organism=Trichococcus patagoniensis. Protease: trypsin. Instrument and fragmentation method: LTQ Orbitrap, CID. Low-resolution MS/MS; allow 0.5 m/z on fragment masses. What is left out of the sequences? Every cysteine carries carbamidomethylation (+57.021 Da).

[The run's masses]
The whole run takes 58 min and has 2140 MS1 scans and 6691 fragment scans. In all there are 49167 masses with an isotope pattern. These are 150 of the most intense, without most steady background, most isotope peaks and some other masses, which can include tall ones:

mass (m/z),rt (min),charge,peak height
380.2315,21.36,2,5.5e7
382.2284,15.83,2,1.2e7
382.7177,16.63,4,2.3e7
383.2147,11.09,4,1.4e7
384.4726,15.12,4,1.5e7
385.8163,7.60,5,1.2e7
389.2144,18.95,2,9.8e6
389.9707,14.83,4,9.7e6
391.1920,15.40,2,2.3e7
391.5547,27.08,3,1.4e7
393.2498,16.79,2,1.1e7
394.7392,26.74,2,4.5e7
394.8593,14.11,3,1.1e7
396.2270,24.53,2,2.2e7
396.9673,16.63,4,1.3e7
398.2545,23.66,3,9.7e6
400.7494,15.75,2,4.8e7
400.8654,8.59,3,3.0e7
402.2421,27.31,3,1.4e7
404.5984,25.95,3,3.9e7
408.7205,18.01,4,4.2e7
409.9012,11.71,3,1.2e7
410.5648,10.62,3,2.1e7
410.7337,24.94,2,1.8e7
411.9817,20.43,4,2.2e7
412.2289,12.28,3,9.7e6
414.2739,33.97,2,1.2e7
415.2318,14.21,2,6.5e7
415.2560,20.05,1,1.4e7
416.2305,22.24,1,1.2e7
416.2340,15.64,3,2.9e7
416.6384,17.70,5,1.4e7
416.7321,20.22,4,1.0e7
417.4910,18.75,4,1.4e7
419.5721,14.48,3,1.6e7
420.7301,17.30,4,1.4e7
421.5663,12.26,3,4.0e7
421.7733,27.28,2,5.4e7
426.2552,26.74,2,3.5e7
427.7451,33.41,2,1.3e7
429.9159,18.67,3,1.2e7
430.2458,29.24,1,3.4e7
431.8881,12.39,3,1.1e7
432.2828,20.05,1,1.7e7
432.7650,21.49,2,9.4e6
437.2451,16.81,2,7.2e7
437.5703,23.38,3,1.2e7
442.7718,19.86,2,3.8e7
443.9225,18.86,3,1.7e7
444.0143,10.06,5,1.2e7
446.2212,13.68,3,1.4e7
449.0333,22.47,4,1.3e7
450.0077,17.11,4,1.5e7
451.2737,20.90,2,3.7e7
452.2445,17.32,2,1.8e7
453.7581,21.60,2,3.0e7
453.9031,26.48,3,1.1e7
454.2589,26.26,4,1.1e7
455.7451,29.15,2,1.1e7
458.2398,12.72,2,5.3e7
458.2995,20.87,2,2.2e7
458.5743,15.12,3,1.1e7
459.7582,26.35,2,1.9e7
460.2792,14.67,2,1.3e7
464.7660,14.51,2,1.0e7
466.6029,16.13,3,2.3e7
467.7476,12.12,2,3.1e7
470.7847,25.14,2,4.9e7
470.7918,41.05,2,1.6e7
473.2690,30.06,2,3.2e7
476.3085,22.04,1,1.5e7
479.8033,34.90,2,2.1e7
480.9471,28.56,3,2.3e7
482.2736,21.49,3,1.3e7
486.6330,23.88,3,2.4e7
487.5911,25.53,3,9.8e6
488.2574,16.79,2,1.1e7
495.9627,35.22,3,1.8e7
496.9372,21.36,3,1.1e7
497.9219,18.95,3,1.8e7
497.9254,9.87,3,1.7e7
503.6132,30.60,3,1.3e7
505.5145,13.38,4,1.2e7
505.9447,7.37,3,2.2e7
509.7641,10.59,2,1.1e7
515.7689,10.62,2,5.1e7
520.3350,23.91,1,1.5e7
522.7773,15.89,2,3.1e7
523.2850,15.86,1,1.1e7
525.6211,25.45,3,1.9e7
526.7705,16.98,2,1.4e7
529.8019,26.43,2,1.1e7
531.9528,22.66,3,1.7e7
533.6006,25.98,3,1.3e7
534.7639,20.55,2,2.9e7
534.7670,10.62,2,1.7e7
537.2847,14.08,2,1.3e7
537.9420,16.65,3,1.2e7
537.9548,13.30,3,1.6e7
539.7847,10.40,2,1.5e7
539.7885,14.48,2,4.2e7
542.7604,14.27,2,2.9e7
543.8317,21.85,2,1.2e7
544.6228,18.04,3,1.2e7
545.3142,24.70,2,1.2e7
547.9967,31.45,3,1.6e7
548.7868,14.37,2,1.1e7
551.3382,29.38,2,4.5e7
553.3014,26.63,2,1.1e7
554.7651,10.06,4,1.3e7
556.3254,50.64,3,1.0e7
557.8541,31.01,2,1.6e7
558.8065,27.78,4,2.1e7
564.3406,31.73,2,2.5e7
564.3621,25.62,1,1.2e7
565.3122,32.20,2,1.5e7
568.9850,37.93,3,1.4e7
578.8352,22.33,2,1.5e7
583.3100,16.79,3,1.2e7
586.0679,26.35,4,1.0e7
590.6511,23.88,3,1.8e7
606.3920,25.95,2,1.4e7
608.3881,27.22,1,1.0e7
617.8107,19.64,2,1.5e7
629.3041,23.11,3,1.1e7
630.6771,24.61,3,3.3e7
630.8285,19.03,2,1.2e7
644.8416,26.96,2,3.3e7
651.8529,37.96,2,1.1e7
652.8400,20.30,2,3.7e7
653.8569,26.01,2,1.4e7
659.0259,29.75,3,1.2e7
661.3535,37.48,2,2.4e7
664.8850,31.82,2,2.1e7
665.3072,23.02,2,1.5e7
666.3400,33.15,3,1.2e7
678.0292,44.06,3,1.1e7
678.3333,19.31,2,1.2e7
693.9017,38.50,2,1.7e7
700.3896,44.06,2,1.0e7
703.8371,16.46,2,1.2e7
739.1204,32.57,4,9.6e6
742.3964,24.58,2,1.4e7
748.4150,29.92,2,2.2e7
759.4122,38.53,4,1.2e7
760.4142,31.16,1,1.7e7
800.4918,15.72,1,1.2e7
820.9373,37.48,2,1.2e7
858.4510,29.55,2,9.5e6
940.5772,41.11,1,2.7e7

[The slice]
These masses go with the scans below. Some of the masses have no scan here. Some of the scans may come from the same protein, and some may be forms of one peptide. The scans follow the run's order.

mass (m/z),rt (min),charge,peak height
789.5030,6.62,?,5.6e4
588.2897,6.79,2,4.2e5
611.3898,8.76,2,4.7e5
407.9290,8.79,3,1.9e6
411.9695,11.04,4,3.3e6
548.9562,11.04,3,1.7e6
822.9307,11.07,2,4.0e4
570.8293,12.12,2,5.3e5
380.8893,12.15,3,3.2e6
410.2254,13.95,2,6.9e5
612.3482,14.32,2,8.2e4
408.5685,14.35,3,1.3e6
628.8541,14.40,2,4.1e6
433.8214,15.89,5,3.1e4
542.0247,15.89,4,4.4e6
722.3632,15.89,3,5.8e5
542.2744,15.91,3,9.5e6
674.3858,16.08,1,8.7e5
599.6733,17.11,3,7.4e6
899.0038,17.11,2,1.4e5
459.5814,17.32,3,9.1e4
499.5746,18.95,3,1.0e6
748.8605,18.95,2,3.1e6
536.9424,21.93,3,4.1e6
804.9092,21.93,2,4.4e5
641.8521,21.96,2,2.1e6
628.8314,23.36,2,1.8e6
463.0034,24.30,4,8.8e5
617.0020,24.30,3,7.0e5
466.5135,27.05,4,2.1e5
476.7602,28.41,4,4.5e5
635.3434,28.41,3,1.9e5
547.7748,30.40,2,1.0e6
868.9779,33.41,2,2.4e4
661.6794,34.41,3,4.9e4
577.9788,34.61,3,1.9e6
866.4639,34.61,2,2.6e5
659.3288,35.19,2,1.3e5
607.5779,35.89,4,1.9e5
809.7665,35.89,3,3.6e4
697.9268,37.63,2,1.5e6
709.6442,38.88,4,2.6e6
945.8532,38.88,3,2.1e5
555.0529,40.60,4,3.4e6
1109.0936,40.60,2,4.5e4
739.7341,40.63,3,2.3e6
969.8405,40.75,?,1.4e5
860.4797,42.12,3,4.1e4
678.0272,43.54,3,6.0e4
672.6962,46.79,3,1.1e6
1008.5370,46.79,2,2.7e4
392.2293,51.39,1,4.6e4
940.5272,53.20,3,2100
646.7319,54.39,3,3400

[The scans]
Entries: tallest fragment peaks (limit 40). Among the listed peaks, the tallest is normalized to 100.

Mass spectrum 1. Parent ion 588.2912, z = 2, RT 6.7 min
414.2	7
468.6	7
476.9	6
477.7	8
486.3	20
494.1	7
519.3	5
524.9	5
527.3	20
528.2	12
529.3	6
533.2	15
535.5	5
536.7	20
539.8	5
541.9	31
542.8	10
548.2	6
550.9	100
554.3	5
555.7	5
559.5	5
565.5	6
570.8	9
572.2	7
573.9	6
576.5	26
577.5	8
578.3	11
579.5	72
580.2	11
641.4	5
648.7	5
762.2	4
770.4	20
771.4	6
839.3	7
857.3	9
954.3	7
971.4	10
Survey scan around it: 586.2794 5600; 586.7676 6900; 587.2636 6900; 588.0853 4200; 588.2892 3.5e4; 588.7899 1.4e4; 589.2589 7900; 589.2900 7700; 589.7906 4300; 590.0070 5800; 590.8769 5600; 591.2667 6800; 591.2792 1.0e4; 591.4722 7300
Interpretation: RKEIGGESNEG
ID confidence: 99%
Annotation: 550.9 -> b10++, 579.5 -> parent-H2O++, 541.9 -> b10-H2O++, 527.3 -> b4+, 486.3 -> b9++, 770.4 -> b7+, 580.2 -> parent-NH3++, 971.4 -> b9+, 857.3 -> b8+, 839.3 -> b8-H2O+, 954.3 -> b9-NH3+, 414.2 -> b3+, 771.4 -> b7+ isotope, 641.4 -> b6+

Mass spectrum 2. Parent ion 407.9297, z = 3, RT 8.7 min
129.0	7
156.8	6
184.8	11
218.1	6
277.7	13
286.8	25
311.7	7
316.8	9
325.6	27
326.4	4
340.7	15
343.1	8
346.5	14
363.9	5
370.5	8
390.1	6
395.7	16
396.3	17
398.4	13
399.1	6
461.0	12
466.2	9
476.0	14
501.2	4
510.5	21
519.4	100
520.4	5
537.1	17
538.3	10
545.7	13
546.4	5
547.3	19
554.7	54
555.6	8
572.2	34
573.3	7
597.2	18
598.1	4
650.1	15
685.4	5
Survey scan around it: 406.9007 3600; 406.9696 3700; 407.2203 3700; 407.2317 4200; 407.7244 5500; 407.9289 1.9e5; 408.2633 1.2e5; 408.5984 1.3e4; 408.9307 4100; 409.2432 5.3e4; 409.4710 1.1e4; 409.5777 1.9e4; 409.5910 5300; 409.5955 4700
Interpretation: LASHKLPVKTK
ID confidence: 99%
Annotation: 519.4 -> y9++, 554.7 -> y10++, 572.2 -> y5+, 325.6 -> b6++ or b9+++, 286.8 -> y5++, 537.1 -> b5+, 650.1 -> b6+, 476.0 -> y8++, 346.5 -> y9+++, 277.7 -> y5-H2O++, 545.7 -> y10-H2O++, 184.8 -> b2+, 316.8 -> b6-H2O++, 343.1 -> y6++, 573.3 -> y5+ isotope, 129.0 -> y1-H2O+, 156.8 -> a2+, 685.4 -> y6+

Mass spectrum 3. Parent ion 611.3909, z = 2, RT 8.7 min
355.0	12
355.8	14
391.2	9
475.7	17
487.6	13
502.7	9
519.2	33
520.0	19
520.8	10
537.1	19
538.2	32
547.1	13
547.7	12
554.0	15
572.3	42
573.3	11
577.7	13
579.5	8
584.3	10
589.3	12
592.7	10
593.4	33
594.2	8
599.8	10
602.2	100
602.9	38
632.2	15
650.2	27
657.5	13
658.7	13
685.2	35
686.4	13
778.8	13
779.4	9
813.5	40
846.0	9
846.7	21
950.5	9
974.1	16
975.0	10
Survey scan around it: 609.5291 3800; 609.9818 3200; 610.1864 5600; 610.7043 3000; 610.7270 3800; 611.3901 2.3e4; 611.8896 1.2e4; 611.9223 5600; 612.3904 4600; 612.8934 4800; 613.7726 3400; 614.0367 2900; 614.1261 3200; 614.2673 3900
The same neutral mass as scan 2, at another charge and at about the same time. The peaks in common include scan 2's b5+, b6+, y5+, y6+ and y8++.
Interpretation: LASHKLPVKTK
ID confidence: 99%
Annotation: 602.2 -> parent-H2O++, 572.3 -> y5+, 813.5 -> y7+, 685.2 -> y6+, 519.2 -> y9++ or b5-H2O+, 538.2 -> b10++, 650.2 -> b6+, 537.1 -> b5+, 475.7 -> y8++, 632.2 -> b6-H2O+, 686.4 -> y6+ isotope, 573.3 -> y5+ isotope, 391.2 -> b4-H2O+, 950.5 -> y8+

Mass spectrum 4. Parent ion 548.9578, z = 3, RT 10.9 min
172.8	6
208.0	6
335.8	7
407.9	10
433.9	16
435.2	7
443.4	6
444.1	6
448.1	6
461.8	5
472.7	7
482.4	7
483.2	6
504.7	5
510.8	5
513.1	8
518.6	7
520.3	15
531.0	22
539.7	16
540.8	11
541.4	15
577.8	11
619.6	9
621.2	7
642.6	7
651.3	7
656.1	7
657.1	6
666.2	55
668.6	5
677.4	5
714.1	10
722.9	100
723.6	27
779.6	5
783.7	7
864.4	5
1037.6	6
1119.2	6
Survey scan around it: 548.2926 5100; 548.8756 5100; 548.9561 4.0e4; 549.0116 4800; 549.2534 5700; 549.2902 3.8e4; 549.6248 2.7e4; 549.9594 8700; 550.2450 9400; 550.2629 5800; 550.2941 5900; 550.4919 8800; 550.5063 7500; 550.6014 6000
Interpretation: SLIGRPQNQKDTCK
ID confidence: 90%
Annotation: 722.9 -> y12++, 666.2 -> y11++, 433.9 -> b8++, 520.3 -> y13+++, 407.9 -> y3+, 714.1 -> y12-H2O++, 619.6 -> b11++, 651.3 -> y5+, 482.4 -> y12+++

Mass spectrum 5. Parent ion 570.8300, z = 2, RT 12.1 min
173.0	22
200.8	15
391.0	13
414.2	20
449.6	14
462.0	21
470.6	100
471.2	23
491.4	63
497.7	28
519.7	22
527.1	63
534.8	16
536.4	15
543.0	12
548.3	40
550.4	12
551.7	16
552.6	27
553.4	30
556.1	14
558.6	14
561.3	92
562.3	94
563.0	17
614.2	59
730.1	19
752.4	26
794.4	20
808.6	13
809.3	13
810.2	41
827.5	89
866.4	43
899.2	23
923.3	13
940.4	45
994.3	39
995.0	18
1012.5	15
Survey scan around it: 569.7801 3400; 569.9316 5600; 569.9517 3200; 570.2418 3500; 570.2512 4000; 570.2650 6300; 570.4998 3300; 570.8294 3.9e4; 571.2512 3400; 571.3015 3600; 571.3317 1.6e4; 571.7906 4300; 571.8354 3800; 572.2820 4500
Interpretation: SLIGRPQNQK
ID confidence: 99%
Annotation: 470.6 -> y8++, 827.5 -> y7+, 527.1 -> b5+ or y9++, 614.2 -> y5+, 940.4 -> y8+, 866.4 -> b8+, 994.3 -> b9+, 497.7 -> b9++, 752.4 -> b7+, 173.0 -> a2+, 414.2 -> y7++, 200.8 -> b2+

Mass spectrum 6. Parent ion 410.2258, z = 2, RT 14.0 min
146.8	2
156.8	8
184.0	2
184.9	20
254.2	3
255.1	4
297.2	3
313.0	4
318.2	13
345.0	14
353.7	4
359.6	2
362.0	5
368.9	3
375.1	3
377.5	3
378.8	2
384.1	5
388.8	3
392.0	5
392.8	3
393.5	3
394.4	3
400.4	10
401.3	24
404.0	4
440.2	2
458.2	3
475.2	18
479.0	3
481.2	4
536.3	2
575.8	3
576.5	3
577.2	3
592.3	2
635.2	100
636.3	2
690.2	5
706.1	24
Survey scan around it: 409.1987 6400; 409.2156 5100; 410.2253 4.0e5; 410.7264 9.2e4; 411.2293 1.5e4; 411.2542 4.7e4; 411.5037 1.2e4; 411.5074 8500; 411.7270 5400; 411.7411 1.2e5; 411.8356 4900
Interpretation: LACLNTK
ID confidence: 98%
Annotation: 635.2 -> y5+, 706.1 -> y6+, 401.3 -> parent-H2O++, 184.9 -> b2+, 475.2 -> y4+, 345.0 -> b3+, 318.2 -> y5++, 362.0 -> y3+, 353.7 -> y6++, 636.3 -> y5+ isotope

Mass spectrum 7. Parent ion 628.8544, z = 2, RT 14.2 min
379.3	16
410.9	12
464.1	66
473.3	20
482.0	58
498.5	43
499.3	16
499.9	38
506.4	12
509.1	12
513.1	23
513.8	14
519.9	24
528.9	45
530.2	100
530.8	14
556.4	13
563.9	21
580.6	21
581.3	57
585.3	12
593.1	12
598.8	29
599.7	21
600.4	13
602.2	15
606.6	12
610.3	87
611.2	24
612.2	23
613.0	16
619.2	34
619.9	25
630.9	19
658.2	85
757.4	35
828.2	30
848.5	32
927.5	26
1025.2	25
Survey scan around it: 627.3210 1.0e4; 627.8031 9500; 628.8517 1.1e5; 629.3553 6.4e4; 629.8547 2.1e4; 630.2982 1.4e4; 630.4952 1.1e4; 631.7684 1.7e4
Interpretation: TVEVAVKGPGSGR
ID confidence: 99%
Annotation: 530.2 -> y6+, 658.2 -> y7+, 464.1 -> y10++, 581.3 -> b6-H2O+, 528.9 -> y11++, 757.4 -> y8+, 828.2 -> y9+, 927.5 -> y10+, 619.9 -> parent-H2O++, 513.1 -> y6-NH3+ or b11++, 473.3 -> y5+, 379.3 -> y8++

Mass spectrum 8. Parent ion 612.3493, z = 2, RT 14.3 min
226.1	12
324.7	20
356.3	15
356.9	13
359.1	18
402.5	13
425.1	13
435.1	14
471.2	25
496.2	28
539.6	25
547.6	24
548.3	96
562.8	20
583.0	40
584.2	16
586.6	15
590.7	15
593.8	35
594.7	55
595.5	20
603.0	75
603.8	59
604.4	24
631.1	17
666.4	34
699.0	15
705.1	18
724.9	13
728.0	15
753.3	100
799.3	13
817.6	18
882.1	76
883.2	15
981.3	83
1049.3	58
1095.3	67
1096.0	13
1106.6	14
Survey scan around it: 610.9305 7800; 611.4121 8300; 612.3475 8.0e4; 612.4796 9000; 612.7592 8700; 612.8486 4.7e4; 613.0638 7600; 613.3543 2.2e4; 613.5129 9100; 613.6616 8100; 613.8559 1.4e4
Interpretation: KNVESGIAHIR
ID confidence: 99%
Annotation: 753.3 -> y7+, 548.3 -> y10++, 981.3 -> y9+, 882.1 -> y8+, 603.0 -> parent-H2O++, 1095.3 -> y10+, 1049.3 -> b10+, 666.4 -> y6+, 496.2 -> y4+, 471.2 -> b4+, 728.0 -> b7+, 883.2 -> y8+ isotope, 425.1 -> y3+, 799.3 -> b8+, 226.1 -> b2-NH3+

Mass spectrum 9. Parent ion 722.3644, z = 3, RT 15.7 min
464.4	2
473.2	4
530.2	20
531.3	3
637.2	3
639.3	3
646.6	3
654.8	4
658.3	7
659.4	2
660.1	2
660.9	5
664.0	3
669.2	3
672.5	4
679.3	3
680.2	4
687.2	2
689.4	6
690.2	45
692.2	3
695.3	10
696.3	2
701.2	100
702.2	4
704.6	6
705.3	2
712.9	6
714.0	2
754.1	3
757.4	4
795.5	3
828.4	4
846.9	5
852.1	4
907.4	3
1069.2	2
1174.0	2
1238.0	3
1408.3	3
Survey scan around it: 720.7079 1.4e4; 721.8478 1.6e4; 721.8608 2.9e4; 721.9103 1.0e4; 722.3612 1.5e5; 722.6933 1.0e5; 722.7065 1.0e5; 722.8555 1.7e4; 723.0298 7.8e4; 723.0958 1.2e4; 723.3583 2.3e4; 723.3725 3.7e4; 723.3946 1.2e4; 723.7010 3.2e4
Relative to scan 7, the neutral mass is about 908.38 Da heavier. Shared peaks include scan 7's y5+, y6+, y7+, y8+, y9+ and y10++.
Interpretation: VSM(ox)ENGM(ox)KTVEVAVKGPGSGR
ID confidence: 90%
Annotation: 530.2 -> y6+, 658.3 -> y7+, 846.9 -> b16++, 473.2 -> y5+, 757.4 -> y8+, 852.1 -> y17++, 828.4 -> y9+, 907.4 -> y18-H2O++, 669.2 -> b12++, 531.3 -> y6+ isotope, 659.4 -> y7+ isotope, 464.4 -> y10++

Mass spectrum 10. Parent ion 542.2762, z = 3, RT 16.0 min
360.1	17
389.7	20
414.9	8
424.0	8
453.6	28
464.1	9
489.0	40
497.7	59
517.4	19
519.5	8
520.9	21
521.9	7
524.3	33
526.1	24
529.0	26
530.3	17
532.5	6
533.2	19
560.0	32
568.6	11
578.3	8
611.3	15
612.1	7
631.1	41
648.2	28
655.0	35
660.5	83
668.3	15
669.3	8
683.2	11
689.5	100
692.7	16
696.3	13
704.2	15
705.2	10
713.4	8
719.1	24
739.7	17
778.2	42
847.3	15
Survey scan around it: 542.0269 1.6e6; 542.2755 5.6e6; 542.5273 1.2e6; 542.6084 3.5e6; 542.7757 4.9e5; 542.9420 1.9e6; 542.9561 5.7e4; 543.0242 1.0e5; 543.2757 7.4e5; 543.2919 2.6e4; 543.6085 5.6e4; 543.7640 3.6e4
Interpretation: KSTPYAAQM(ox)AAEAAAK
ID confidence: 99%
Annotation: 497.7 -> b9++, 778.2 -> y8+, 631.1 -> y7+, 489.0 -> y5+, 655.0 -> y13++, 524.3 -> y11++ or b10-H2O++, 560.0 -> y6+, 648.2 -> b6+, 453.6 -> y9++, 719.1 -> b7+, 389.7 -> y8++, 533.2 -> b10++, 739.7 -> b15++ or y15-H2O++, 360.1 -> y4+ or b7++, 847.3 -> b8+, 704.2 -> b14++, 568.6 -> b11++, 414.9 -> b8-H2O++, 424.0 -> b8++

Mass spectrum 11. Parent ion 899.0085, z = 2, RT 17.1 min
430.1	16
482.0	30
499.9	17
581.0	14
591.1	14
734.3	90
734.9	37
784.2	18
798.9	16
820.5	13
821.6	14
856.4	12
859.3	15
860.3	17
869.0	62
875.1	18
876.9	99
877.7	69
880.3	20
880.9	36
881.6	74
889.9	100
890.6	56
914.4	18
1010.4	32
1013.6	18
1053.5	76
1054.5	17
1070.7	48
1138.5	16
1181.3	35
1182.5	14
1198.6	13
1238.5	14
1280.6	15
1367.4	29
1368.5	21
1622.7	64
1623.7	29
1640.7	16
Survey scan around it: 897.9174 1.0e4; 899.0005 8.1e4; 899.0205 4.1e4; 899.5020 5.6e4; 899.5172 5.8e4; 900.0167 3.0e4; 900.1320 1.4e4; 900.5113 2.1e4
Relative to scan 7, the neutral mass is about 540.31 Da heavier. Shifted by that mass, divided by the ion's charge: scan 7's y5+ to 1013.6 (y10+ here), y6+ to 1070.7 (y11+ here), y7+ to 1198.6 (y12+ here), y10++ to 734.3 (y15++ here), y11++ to 798.9 (y16++ here).
Interpretation: TVEVAVKGPGSGREAAIR
ID confidence: 99%
Annotation: 889.9 -> parent-H2O++, 734.3 -> y15++, 881.6 -> b9+, 1622.7 -> b17+, 1070.7 -> y11+, 482.0 -> b5-H2O+, 1367.4 -> b14+, 1623.7 -> b17+ isotope, 1013.6 -> y10+, 784.2 -> b8+, 499.9 -> b5+, 798.9 -> y16++, 430.1 -> y4+, 859.3 -> y8+, 1280.6 -> y13-NH3+, 1238.5 -> b13+, 1198.6 -> y12+

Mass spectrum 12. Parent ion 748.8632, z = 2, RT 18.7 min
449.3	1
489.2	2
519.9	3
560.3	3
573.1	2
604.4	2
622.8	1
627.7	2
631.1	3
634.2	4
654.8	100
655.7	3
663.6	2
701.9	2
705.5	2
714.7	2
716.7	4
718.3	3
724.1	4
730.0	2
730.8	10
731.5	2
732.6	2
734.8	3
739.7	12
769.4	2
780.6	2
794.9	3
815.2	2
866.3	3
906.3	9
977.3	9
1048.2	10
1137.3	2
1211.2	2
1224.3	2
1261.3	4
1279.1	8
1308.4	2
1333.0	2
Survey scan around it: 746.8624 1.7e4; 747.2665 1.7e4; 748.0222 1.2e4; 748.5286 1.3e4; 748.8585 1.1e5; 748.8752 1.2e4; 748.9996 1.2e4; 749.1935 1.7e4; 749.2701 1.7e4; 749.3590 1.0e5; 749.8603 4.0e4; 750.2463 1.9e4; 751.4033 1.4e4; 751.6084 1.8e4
Against scan 10, this peptide measures about 128.09 Da lighter. The peaks in common include scan 10's y6+, y7+ and y13++. Moved by the same mass: scan 10's b6+ to 519.9 (b5+ here).
Interpretation: STPYAAQM(ox)AAEAAAK
ID confidence: 99%
Annotation: 654.8 -> y13++, 739.7 -> parent-H2O++, 1048.2 -> y11+, 906.3 -> y9+, 977.3 -> y10+, 1261.3 -> b13-H2O+, 631.1 -> y7+, 866.3 -> b8+, 519.9 -> b5+, 560.3 -> y6+, 1308.4 -> y13+, 1137.3 -> b11+

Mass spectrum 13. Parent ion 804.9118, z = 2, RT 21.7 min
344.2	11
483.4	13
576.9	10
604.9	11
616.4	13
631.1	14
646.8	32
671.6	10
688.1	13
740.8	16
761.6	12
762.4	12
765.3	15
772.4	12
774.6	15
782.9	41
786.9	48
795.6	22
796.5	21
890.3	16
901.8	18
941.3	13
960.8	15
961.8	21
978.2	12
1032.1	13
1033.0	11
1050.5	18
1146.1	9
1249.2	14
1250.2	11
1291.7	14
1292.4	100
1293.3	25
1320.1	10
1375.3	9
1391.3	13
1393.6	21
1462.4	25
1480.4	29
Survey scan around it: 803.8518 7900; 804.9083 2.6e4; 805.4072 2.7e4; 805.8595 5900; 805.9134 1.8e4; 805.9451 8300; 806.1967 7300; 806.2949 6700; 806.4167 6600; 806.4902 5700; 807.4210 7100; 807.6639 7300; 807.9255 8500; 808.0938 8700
Interpretation: KSTPYAAQMAAEAAAK
ID confidence: 99%
Annotation: 1292.4 -> y13+, 646.8 -> y13++, 1480.4 -> y15+, 1293.3 -> y13+ isotope, 1462.4 -> b15+, 795.6 -> parent-H2O++, 1393.6 -> y14+, 890.3 -> y9+, 740.8 -> y15++, 1249.2 -> b12+, 631.1 -> y7+ or b6-NH3+, 1391.3 -> b14+, 978.2 -> b9+, 1250.2 -> b12+ isotope, 576.9 -> b5+

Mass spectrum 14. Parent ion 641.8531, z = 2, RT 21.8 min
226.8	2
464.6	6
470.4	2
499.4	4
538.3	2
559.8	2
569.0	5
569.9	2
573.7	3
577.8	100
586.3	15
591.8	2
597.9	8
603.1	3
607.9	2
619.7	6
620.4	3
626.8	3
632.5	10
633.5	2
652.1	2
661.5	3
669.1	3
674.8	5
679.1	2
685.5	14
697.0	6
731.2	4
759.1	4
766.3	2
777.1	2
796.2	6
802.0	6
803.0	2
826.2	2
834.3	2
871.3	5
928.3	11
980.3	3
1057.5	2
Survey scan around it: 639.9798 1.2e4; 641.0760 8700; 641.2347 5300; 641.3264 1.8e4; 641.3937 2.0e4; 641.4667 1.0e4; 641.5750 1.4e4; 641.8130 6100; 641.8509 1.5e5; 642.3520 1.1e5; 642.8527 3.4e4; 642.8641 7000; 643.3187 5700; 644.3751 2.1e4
Interpretation: GAPEGWVSPVKR
ID confidence: 99%
Annotation: 577.8 -> y10++, 586.3 -> y5+, 685.5 -> y6+, 928.3 -> y8+, 632.5 -> parent-H2O++, 697.0 -> b7+, 464.6 -> y8++, 871.3 -> y7+, 980.3 -> b10+, 679.1 -> b7-H2O+, 766.3 -> b8-H2O+

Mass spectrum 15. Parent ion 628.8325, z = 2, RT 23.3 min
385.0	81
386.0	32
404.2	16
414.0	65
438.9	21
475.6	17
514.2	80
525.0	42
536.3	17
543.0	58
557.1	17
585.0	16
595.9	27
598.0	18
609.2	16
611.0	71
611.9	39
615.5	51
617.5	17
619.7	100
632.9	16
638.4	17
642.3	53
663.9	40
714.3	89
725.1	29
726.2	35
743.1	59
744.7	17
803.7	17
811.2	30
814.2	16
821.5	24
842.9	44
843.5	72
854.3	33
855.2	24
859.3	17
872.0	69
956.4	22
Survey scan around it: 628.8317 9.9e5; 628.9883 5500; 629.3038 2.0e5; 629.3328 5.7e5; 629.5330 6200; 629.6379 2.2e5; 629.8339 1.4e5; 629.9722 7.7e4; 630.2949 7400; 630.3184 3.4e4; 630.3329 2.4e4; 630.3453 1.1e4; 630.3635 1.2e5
Interpretation: GENIEVTEPIR
ID confidence: 99%
Annotation: 619.7 -> parent-H2O++, 714.3 -> y6+, 385.0 -> y3+, 514.2 -> y4+, 843.5 -> y7+, 414.0 -> b4+, 743.1 -> b7+, 543.0 -> b5+, 642.3 -> b6+, 615.5 -> y5+, 956.4 -> y8+

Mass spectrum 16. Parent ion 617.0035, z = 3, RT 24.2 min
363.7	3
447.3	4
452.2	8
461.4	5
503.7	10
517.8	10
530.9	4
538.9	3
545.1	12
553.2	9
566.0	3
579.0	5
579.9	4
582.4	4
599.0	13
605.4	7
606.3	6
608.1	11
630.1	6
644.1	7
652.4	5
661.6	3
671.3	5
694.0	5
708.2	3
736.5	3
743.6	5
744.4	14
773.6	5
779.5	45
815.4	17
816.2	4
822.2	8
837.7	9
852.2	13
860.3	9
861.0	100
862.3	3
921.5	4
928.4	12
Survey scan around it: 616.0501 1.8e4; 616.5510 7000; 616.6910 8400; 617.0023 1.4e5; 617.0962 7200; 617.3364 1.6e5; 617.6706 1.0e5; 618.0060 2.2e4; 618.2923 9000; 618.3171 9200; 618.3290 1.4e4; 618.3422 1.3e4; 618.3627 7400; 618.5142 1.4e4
Interpretation: KYSEADKVIAQAQLER
ID confidence: 99%
Annotation: 861.0 -> y15++, 779.5 -> y14++, 815.4 -> y7+, 744.4 -> y6+, 852.2 -> y15-H2O++ or y15-NH3++, 928.4 -> y8+, 545.1 -> y4+, 608.1 -> b11-H2O++, 517.8 -> b9++, 553.2 -> b10++, 837.7 -> b15++, 822.2 -> b7+, 461.4 -> b8++, 671.3 -> y12++, 921.5 -> b8+, 816.2 -> y7+ isotope

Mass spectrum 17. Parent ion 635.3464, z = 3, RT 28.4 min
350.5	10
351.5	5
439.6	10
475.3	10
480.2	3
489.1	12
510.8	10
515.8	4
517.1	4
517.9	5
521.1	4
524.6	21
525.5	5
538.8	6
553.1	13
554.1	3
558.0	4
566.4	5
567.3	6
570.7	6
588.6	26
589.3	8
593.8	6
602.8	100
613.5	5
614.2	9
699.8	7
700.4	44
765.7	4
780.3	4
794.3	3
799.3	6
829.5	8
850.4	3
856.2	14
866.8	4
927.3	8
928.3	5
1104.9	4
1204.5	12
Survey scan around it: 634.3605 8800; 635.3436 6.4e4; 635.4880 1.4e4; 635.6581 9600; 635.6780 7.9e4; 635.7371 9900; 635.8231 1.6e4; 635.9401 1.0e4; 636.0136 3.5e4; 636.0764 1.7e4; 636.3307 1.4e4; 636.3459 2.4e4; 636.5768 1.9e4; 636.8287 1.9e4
Interpretation: RGKIM(ox)FEVAGVPEEVAR
ID confidence: 99%
Annotation: 602.8 -> b11++, 700.4 -> y6+, 524.6 -> b9++, 856.2 -> y8+, 553.1 -> b10++, 1204.5 -> b11+, 489.1 -> b8++, 350.5 -> y6++ or b9+++, 439.6 -> b7++, 927.3 -> y9+, 799.3 -> y7+, 593.8 -> b11-H2O++, 928.3 -> y9+ isotope, 780.3 -> b14++, 850.4 -> a7+, 480.2 -> b8-H2O++

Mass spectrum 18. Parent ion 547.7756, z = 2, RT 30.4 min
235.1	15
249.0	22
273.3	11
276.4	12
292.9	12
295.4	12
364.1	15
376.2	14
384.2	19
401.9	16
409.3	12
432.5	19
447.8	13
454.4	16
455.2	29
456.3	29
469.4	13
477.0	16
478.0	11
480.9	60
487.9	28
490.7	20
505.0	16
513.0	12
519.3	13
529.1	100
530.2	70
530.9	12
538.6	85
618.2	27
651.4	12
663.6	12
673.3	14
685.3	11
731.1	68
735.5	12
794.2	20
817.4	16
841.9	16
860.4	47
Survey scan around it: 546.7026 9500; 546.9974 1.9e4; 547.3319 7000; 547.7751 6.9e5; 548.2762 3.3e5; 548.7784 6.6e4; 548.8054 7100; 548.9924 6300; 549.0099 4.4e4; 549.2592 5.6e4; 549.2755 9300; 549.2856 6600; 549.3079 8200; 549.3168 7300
Interpretation: DGKFGLIETD
ID confidence: 99%
Annotation: 538.6 -> parent-H2O++, 731.1 -> b7+, 860.4 -> b8+, 618.2 -> b6+, 794.2 -> y7+, 477.0 -> y4+, 505.0 -> b5+, 364.1 -> y3+, 235.1 -> y2+

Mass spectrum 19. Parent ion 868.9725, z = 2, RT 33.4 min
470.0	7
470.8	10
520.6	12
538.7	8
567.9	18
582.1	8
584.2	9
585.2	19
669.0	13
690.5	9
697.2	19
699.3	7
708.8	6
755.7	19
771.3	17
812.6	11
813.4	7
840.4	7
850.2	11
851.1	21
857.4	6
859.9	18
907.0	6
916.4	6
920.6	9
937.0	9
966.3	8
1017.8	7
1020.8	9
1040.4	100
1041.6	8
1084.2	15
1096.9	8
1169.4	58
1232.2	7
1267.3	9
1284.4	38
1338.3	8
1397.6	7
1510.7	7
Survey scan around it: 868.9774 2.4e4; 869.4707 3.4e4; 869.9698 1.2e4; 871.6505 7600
Interpretation: LLLLDEPTASVDAHSR
ID confidence: 99%
Annotation: 1040.4 -> y10+, 1169.4 -> y11+, 1284.4 -> y12+, 585.2 -> y5+ or y11++, 697.2 -> b6+, 755.7 -> y14++, 859.9 -> parent-H2O++, 567.9 -> b5+ or y5-NH3+, 771.3 -> y7+, 520.6 -> y10++, 812.6 -> y15++, 1267.3 -> b12+ or y12-NH3+, 966.3 -> b9+, 1041.6 -> y10+ isotope, 1338.3 -> b13+, 1397.6 -> y13+, 699.3 -> y13++, 470.0 -> y4+, 1510.7 -> y14+

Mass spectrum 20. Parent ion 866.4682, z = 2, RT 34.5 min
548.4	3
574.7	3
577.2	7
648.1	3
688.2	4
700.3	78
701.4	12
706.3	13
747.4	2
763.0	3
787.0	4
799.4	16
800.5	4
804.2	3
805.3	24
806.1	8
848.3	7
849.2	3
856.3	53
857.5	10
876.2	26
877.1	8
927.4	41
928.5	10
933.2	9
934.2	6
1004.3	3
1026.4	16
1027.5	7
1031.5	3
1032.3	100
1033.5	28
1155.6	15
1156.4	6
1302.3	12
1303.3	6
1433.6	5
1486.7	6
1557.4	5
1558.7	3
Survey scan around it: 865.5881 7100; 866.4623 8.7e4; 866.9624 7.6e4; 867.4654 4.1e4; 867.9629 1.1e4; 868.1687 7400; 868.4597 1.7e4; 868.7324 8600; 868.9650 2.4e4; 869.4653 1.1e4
Compared with scan 17, this peptide measures about 172.10 Da lighter. Recurring here: that scan's y6+, y7+, y8+ and y9+. Shifted by that mass: that scan's b11+ to 1032.3 (b10+ here).
Interpretation: GKIMFEVAGVPEEVAR
ID confidence: 99%
Annotation: 1032.3 -> b10+, 700.3 -> y6+, 856.3 -> y8+, 927.4 -> y9+, 1033.5 -> b10+ isotope, 876.2 -> b8+, 805.3 -> b7+, 1026.4 -> y10+, 799.4 -> y7+, 1155.6 -> y11+, 706.3 -> b6+, 701.4 -> y6+ isotope, 928.5 -> y9+ isotope, 933.2 -> b9+, 806.1 -> b7+ isotope, 877.1 -> b8+ isotope, 1027.5 -> y10+ isotope, 577.2 -> b5+, 848.3 -> a8+, 1156.4 -> y11+ isotope, 934.2 -> b9+ isotope, 1486.7 -> b14+, 1433.6 -> y13+, 688.2 -> b6-H2O+, 800.5 -> y7+ isotope

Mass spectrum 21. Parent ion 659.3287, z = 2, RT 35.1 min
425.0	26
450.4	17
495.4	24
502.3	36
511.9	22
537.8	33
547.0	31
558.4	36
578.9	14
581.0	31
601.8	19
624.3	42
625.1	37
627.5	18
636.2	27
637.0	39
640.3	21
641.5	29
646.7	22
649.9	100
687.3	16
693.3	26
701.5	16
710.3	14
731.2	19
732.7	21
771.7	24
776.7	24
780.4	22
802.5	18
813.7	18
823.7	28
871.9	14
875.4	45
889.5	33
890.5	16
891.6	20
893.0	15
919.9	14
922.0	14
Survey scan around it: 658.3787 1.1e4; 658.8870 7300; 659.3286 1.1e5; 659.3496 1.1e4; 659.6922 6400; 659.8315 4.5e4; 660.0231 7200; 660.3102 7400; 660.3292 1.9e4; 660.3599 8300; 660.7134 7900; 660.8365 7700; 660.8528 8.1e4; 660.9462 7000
Interpretation: (pyro)-QIAELSGGEFQR
ID confidence: 99%
Annotation: 649.9 -> parent-H2O++, 547.0 -> y10++, 636.2 -> y5+, 693.3 -> y6+, 425.0 -> b4+, 511.9 -> y9++, 780.4 -> y7+, 578.9 -> y4+

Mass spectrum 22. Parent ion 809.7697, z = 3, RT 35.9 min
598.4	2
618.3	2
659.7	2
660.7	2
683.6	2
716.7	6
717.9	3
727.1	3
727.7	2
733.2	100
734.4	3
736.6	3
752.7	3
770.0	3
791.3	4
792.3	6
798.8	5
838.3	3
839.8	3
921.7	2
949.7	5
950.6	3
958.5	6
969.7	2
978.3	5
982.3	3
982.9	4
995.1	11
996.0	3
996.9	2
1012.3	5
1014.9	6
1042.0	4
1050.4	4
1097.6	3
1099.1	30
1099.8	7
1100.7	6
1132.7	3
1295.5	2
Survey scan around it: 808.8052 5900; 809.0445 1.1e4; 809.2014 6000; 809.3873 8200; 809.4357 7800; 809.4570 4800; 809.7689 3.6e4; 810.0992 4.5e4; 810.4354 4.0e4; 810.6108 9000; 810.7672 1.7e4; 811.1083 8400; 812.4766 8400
Interpretation: TEPALQIDKLSVHYGEEVALSK
ID confidence: 99%
Annotation: 733.2 -> y20+++, 1099.1 -> y20++, 995.1 -> y9+, 958.5 -> y17++, 1097.6 -> b20++, 996.0 -> y9+ isotope

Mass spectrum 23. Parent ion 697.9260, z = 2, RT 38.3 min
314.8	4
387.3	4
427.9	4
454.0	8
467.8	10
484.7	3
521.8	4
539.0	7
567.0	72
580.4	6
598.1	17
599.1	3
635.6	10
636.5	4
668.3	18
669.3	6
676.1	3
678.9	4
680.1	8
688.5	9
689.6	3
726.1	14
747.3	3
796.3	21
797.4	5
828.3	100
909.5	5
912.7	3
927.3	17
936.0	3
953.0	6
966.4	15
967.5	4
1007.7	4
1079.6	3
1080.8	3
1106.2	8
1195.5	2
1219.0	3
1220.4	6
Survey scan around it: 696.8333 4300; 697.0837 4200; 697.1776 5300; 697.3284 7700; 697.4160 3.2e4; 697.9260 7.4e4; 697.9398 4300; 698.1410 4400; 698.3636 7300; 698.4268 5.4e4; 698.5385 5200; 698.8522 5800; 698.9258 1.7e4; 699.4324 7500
Interpretation: AILGLVPPTTGSIR
ID confidence: 60%
Runners-up: something unlisted, 40%
Annotation: 828.3 -> y8+, 567.0 -> b6+, 927.3 -> y9+, 467.8 -> b5+, 688.5 -> parent-H2O++, 539.0 -> a6+, 1220.4 -> b13+

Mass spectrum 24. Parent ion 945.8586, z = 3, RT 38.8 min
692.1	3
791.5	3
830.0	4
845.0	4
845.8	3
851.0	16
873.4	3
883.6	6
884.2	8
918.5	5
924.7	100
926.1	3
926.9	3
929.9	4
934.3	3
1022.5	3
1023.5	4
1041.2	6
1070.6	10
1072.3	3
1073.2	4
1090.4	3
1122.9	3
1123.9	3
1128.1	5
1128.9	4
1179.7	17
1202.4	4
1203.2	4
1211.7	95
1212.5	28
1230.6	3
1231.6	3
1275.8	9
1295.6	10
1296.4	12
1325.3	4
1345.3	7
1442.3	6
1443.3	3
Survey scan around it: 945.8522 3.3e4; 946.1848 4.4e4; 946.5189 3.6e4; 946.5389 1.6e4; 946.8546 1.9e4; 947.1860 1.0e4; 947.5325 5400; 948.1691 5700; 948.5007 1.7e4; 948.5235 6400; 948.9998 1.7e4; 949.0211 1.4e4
Interpretation: SVVKPANPAILGM(ox)VNTVSHLVTSEEVK
ID confidence: 99%
Annotation: 1211.7 -> y23++, 851.0 -> y24+++, 1070.6 -> y20++, 1295.6 -> b25++, 1275.8 -> y24++, 1041.2 -> y9+, 1442.3 -> y13+, 929.9 -> y17++, 1122.9 -> b22++, 692.1 -> y6+, 873.4 -> y16++, 1090.4 -> b11+, 1443.3 -> y13+ isotope

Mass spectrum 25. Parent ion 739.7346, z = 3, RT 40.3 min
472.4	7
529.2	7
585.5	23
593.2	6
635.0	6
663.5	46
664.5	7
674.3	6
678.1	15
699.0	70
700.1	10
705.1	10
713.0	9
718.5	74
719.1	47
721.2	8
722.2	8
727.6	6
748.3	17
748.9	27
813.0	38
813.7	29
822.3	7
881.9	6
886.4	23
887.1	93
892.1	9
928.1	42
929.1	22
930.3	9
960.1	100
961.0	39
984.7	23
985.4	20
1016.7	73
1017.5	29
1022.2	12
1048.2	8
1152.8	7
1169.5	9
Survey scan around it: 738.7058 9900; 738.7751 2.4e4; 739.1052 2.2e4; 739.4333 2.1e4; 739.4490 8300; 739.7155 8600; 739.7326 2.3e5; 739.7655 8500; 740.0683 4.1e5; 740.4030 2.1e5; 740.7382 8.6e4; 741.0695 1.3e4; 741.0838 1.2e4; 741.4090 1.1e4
Interpretation: GKIM(ox)FEVAGVPEEVAREALR
ID confidence: 99%
Annotation: 960.1 -> y17++, 1016.7 -> y18++, 699.0 -> y13++, 663.5 -> y12++, 813.0 -> y15++, 748.9 -> y14++, 886.4 -> y16++, 585.5 -> y10++, 678.1 -> y18+++, 1022.2 -> b19++, 1169.5 -> y10+, 472.4 -> y8++, 593.2 -> b5+, 635.0 -> y11++

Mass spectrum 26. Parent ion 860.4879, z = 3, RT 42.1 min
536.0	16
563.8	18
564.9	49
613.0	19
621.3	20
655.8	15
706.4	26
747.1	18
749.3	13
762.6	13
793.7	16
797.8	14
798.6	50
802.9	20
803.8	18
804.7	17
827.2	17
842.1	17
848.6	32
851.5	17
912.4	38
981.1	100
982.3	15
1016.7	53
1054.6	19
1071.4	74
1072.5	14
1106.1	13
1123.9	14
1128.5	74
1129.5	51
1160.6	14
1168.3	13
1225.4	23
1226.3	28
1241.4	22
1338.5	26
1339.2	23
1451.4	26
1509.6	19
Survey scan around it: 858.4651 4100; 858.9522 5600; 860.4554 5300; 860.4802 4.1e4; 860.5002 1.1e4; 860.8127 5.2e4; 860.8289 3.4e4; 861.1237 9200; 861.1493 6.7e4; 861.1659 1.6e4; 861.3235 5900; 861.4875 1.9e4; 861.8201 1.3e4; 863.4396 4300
Interpretation: VSFDVAHGEILGIIGPNGGGKSTLLK
ID confidence: 90%
Annotation: 981.1 -> y20++, 1071.4 -> y11+, 1128.5 -> y12+, 1016.7 -> y21++, 1129.5 -> y12+ isotope, 798.6 -> y24+++, 564.9 -> y12++, 912.4 -> y19++, 1451.4 -> b14+, 706.4 -> y15++, 1338.5 -> b13+, 1225.4 -> b12+, 1241.4 -> y13+, 621.3 -> y13++, 851.5 -> b17-H2O++, 1072.5 -> y11+ isotope, 1160.6 -> b24++, 1123.9 -> y23++, 1168.3 -> b11+, 762.6 -> y16++, 749.3 -> y23+++

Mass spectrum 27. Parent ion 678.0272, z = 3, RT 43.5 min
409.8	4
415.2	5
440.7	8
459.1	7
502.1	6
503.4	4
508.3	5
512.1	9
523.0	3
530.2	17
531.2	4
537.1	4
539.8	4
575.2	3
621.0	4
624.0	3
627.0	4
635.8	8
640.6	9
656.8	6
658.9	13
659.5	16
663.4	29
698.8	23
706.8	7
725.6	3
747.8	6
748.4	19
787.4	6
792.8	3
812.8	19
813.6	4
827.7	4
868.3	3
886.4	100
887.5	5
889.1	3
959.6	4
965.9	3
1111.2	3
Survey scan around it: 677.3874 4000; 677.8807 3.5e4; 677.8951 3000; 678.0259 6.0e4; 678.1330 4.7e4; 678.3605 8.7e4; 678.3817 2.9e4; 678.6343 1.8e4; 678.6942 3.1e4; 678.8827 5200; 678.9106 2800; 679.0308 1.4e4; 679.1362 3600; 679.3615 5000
Against scan 25, the neutral mass is about 185.12 Da lighter. Recurring here: scan 25's y12++, y13++, y14++, y15++ and y16++.
Interpretation: IM(ox)FEVAGVPEEVAREALR
ID confidence: 90%
Annotation: 886.4 -> y16++, 663.4 -> y12++, 698.8 -> y13++, 812.8 -> y15++, 748.4 -> y14++, 659.5 -> b12++, 640.6 -> y17+++

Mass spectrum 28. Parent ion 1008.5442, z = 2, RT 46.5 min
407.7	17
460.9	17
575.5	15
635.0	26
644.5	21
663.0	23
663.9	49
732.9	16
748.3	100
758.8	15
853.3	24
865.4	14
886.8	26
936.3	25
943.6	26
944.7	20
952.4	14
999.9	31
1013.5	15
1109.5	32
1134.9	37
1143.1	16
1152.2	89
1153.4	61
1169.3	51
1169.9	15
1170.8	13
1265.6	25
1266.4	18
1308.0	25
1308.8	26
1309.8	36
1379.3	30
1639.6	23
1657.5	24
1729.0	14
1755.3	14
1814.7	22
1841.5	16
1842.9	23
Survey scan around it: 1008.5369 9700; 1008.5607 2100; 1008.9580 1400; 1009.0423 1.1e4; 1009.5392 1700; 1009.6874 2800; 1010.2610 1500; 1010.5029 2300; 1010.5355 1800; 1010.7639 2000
Compared with scan 25, this peptide measures about 201.11 Da lighter. Shared peaks include that scan's y10+, y11++ and y16++.
Interpretation: IMFEVAGVPEEVAREALR
ID confidence: 99%
Annotation: 748.3 -> b7+, 1169.3 -> y10+, 999.9 -> parent-H2O++, 943.6 -> y8+, 886.8 -> y16++, 635.0 -> y11++, 1308.8 -> y12-NH3+, 644.5 -> y5+, 944.7 -> y8+ isotope, 952.4 -> y17++, 1729.0 -> b16+

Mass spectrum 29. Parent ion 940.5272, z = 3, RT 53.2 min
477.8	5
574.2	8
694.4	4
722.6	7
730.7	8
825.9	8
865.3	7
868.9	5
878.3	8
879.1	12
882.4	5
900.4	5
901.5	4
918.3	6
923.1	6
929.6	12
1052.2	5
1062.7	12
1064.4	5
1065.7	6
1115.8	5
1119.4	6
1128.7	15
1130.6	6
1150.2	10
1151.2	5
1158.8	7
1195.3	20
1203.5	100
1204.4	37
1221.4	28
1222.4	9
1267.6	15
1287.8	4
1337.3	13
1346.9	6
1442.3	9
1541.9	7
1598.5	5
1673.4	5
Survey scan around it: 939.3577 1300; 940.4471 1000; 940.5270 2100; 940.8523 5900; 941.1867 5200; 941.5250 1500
Against scan 24, the neutral mass is about 15.99 Da lighter. Shifted by that mass, divided by the ion's charge: that scan's b25++ to 1287.8, y23++ to 1203.5, y24++ to 1267.6.
Interpretation: SVVKPANPAILGMVNTVSHLVTSEEVK
ID confidence: 99%
Annotation: 1203.5 -> y23++, 1128.7 -> y10+, 1267.6 -> y24++, 1337.3 -> b26++, 1062.7 -> y20++ or a11+, 1158.8 -> b23++, 1541.9 -> y14+, 1130.6 -> b12-NH3+, 1287.8 -> b25++

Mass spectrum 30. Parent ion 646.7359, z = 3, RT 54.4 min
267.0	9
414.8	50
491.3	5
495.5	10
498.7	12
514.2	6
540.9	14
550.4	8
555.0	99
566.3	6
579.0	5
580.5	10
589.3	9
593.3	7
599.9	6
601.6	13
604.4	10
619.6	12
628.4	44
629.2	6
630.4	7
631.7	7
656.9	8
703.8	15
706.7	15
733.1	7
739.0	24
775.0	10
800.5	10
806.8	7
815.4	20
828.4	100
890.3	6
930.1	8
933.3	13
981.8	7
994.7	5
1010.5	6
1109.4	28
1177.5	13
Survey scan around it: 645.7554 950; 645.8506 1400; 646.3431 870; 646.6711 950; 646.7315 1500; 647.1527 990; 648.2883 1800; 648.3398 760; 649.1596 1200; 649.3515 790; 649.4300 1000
Interpretation: no peptide assigned

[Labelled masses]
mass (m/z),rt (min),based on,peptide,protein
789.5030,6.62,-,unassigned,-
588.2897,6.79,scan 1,RKEIGGESNEG,rplP
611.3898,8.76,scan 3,LASHKLPVKTK,rplP
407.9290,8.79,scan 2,LASHKLPVKTK,rplP
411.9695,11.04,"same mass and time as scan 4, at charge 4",SLIGRPQNQKDTCK,rpmD
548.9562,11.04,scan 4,SLIGRPQNQKDTCK,rpmD
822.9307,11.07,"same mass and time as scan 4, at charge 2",SLIGRPQNQKDTCK,rpmD
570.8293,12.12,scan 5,SLIGRPQNQK,rpmD
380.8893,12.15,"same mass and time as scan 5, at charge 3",SLIGRPQNQK,rpmD
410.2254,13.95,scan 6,LACLNTK,Zinc transport system ATP-binding protein (A0A2T5IQ06)
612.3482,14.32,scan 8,KNVESGIAHIR,rpsK
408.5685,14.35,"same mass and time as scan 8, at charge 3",KNVESGIAHIR,rpsK
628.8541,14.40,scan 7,TVEVAVKGPGSGR,rpsK
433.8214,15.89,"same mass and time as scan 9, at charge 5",VSM(ox)ENGM(ox)KTVEVAVKGPGSGR,rpsK
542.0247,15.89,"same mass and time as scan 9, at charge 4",VSM(ox)ENGM(ox)KTVEVAVKGPGSGR,rpsK
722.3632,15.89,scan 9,VSM(ox)ENGM(ox)KTVEVAVKGPGSGR,rpsK
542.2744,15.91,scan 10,KSTPYAAQM(ox)AAEAAAK,rpsK
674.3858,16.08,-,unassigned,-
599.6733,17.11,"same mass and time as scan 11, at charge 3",TVEVAVKGPGSGREAAIR,rpsK
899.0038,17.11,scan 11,TVEVAVKGPGSGREAAIR,rpsK
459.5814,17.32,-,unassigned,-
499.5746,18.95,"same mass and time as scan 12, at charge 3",STPYAAQM(ox)AAEAAAK,rpsK
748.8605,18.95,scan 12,STPYAAQM(ox)AAEAAAK,rpsK
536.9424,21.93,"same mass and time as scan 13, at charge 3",KSTPYAAQMAAEAAAK,rpsK
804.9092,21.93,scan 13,KSTPYAAQMAAEAAAK,rpsK
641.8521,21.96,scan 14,GAPEGWVSPVKR,rplP
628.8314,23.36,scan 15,GENIEVTEPIR,hpf
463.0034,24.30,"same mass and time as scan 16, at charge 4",KYSEADKVIAQAQLER,Zinc transport system ATP-binding protein (A0A2T5IQ06)
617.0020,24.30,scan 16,KYSEADKVIAQAQLER,Zinc transport system ATP-binding protein (A0A2T5IQ06)
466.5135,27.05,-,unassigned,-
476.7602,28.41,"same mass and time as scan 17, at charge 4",RGKIM(ox)FEVAGVPEEVAR,rplP
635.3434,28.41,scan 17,RGKIM(ox)FEVAGVPEEVAR,rplP
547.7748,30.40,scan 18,DGKFGLIETD,hpf
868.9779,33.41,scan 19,LLLLDEPTASVDAHSR,Zinc transport system ATP-binding protein (A0A2T5IQ06)
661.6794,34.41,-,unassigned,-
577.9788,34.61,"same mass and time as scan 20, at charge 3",GKIMFEVAGVPEEVAR,rplP
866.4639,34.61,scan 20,GKIMFEVAGVPEEVAR,rplP
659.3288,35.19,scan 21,(pyro)-QIAELSGGEFQR,Zinc transport system ATP-binding protein (A0A2T5IQ06)
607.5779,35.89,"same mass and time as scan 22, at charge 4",TEPALQIDKLSVHYGEEVALSK,Zinc transport system ATP-binding protein (A0A2T5IQ06)
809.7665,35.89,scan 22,TEPALQIDKLSVHYGEEVALSK,Zinc transport system ATP-binding protein (A0A2T5IQ06)
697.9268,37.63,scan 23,AILGLVPPTTGSIR (uncertain),"Zinc transport system ATP-binding protein (A0A2T5IQ06), if the peptide is right"
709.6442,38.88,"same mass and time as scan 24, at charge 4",SVVKPANPAILGM(ox)VNTVSHLVTSEEVK,rpmD
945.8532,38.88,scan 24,SVVKPANPAILGM(ox)VNTVSHLVTSEEVK,rpmD
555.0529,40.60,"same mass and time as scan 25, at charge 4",GKIM(ox)FEVAGVPEEVAREALR,rplP
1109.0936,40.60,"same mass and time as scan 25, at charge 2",GKIM(ox)FEVAGVPEEVAREALR,rplP
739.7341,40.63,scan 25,GKIM(ox)FEVAGVPEEVAREALR,rplP
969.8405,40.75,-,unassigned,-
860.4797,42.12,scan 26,VSFDVAHGEILGIIGPNGGGKSTLLK,Zinc transport system ATP-binding protein (A0A2T5IQ06)
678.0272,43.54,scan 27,IM(ox)FEVAGVPEEVAREALR,rplP
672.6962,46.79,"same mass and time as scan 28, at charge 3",IMFEVAGVPEEVAREALR,rplP
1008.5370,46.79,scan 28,IMFEVAGVPEEVAREALR,rplP
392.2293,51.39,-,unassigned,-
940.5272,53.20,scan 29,SVVKPANPAILGMVNTVSHLVTSEEVK,rpmD
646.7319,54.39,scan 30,unassigned,-

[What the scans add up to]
- Scans 1, 2, 3, 14, 17, 20, 25, 27 and 28: 7 peptides of Large ribosomal subunit protein uL16 (rplP, A0A2T5IP78). These scans cover residues 88-130 and 134-144 of its 144 residues.
- Scans 4, 5, 24 and 29: 3 peptides of Large ribosomal subunit protein uL30 (rpmD, A0A2T5IP65). These scans cover residues 11-24 and 34-60 of its 60 residues.
- Scans 6, 16, 19, 21, 22 and 26: 6 peptides of Zinc transport system ATP-binding protein (C8U37_10215, A0A2T5IQ06). These scans cover residues 2-49, 111-126, 136-147, 160-175 and 208-214 of its 257 residues. Scan 23 may belong here too.
- Scans 7, 8, 9, 10, 11, 12 and 13: 6 peptides of Small ribosomal subunit protein uS11 (rpsK, A0A2T5IP70). These scans cover residues 13-23 and 56-97 of its 128 residues.
- Scans 15 and 18: 2 peptides of Ribosome hibernation promoting factor (hpf, A0A2T5IMJ6). These scans cover residues 8-18 and 176-185 of its 185 residues.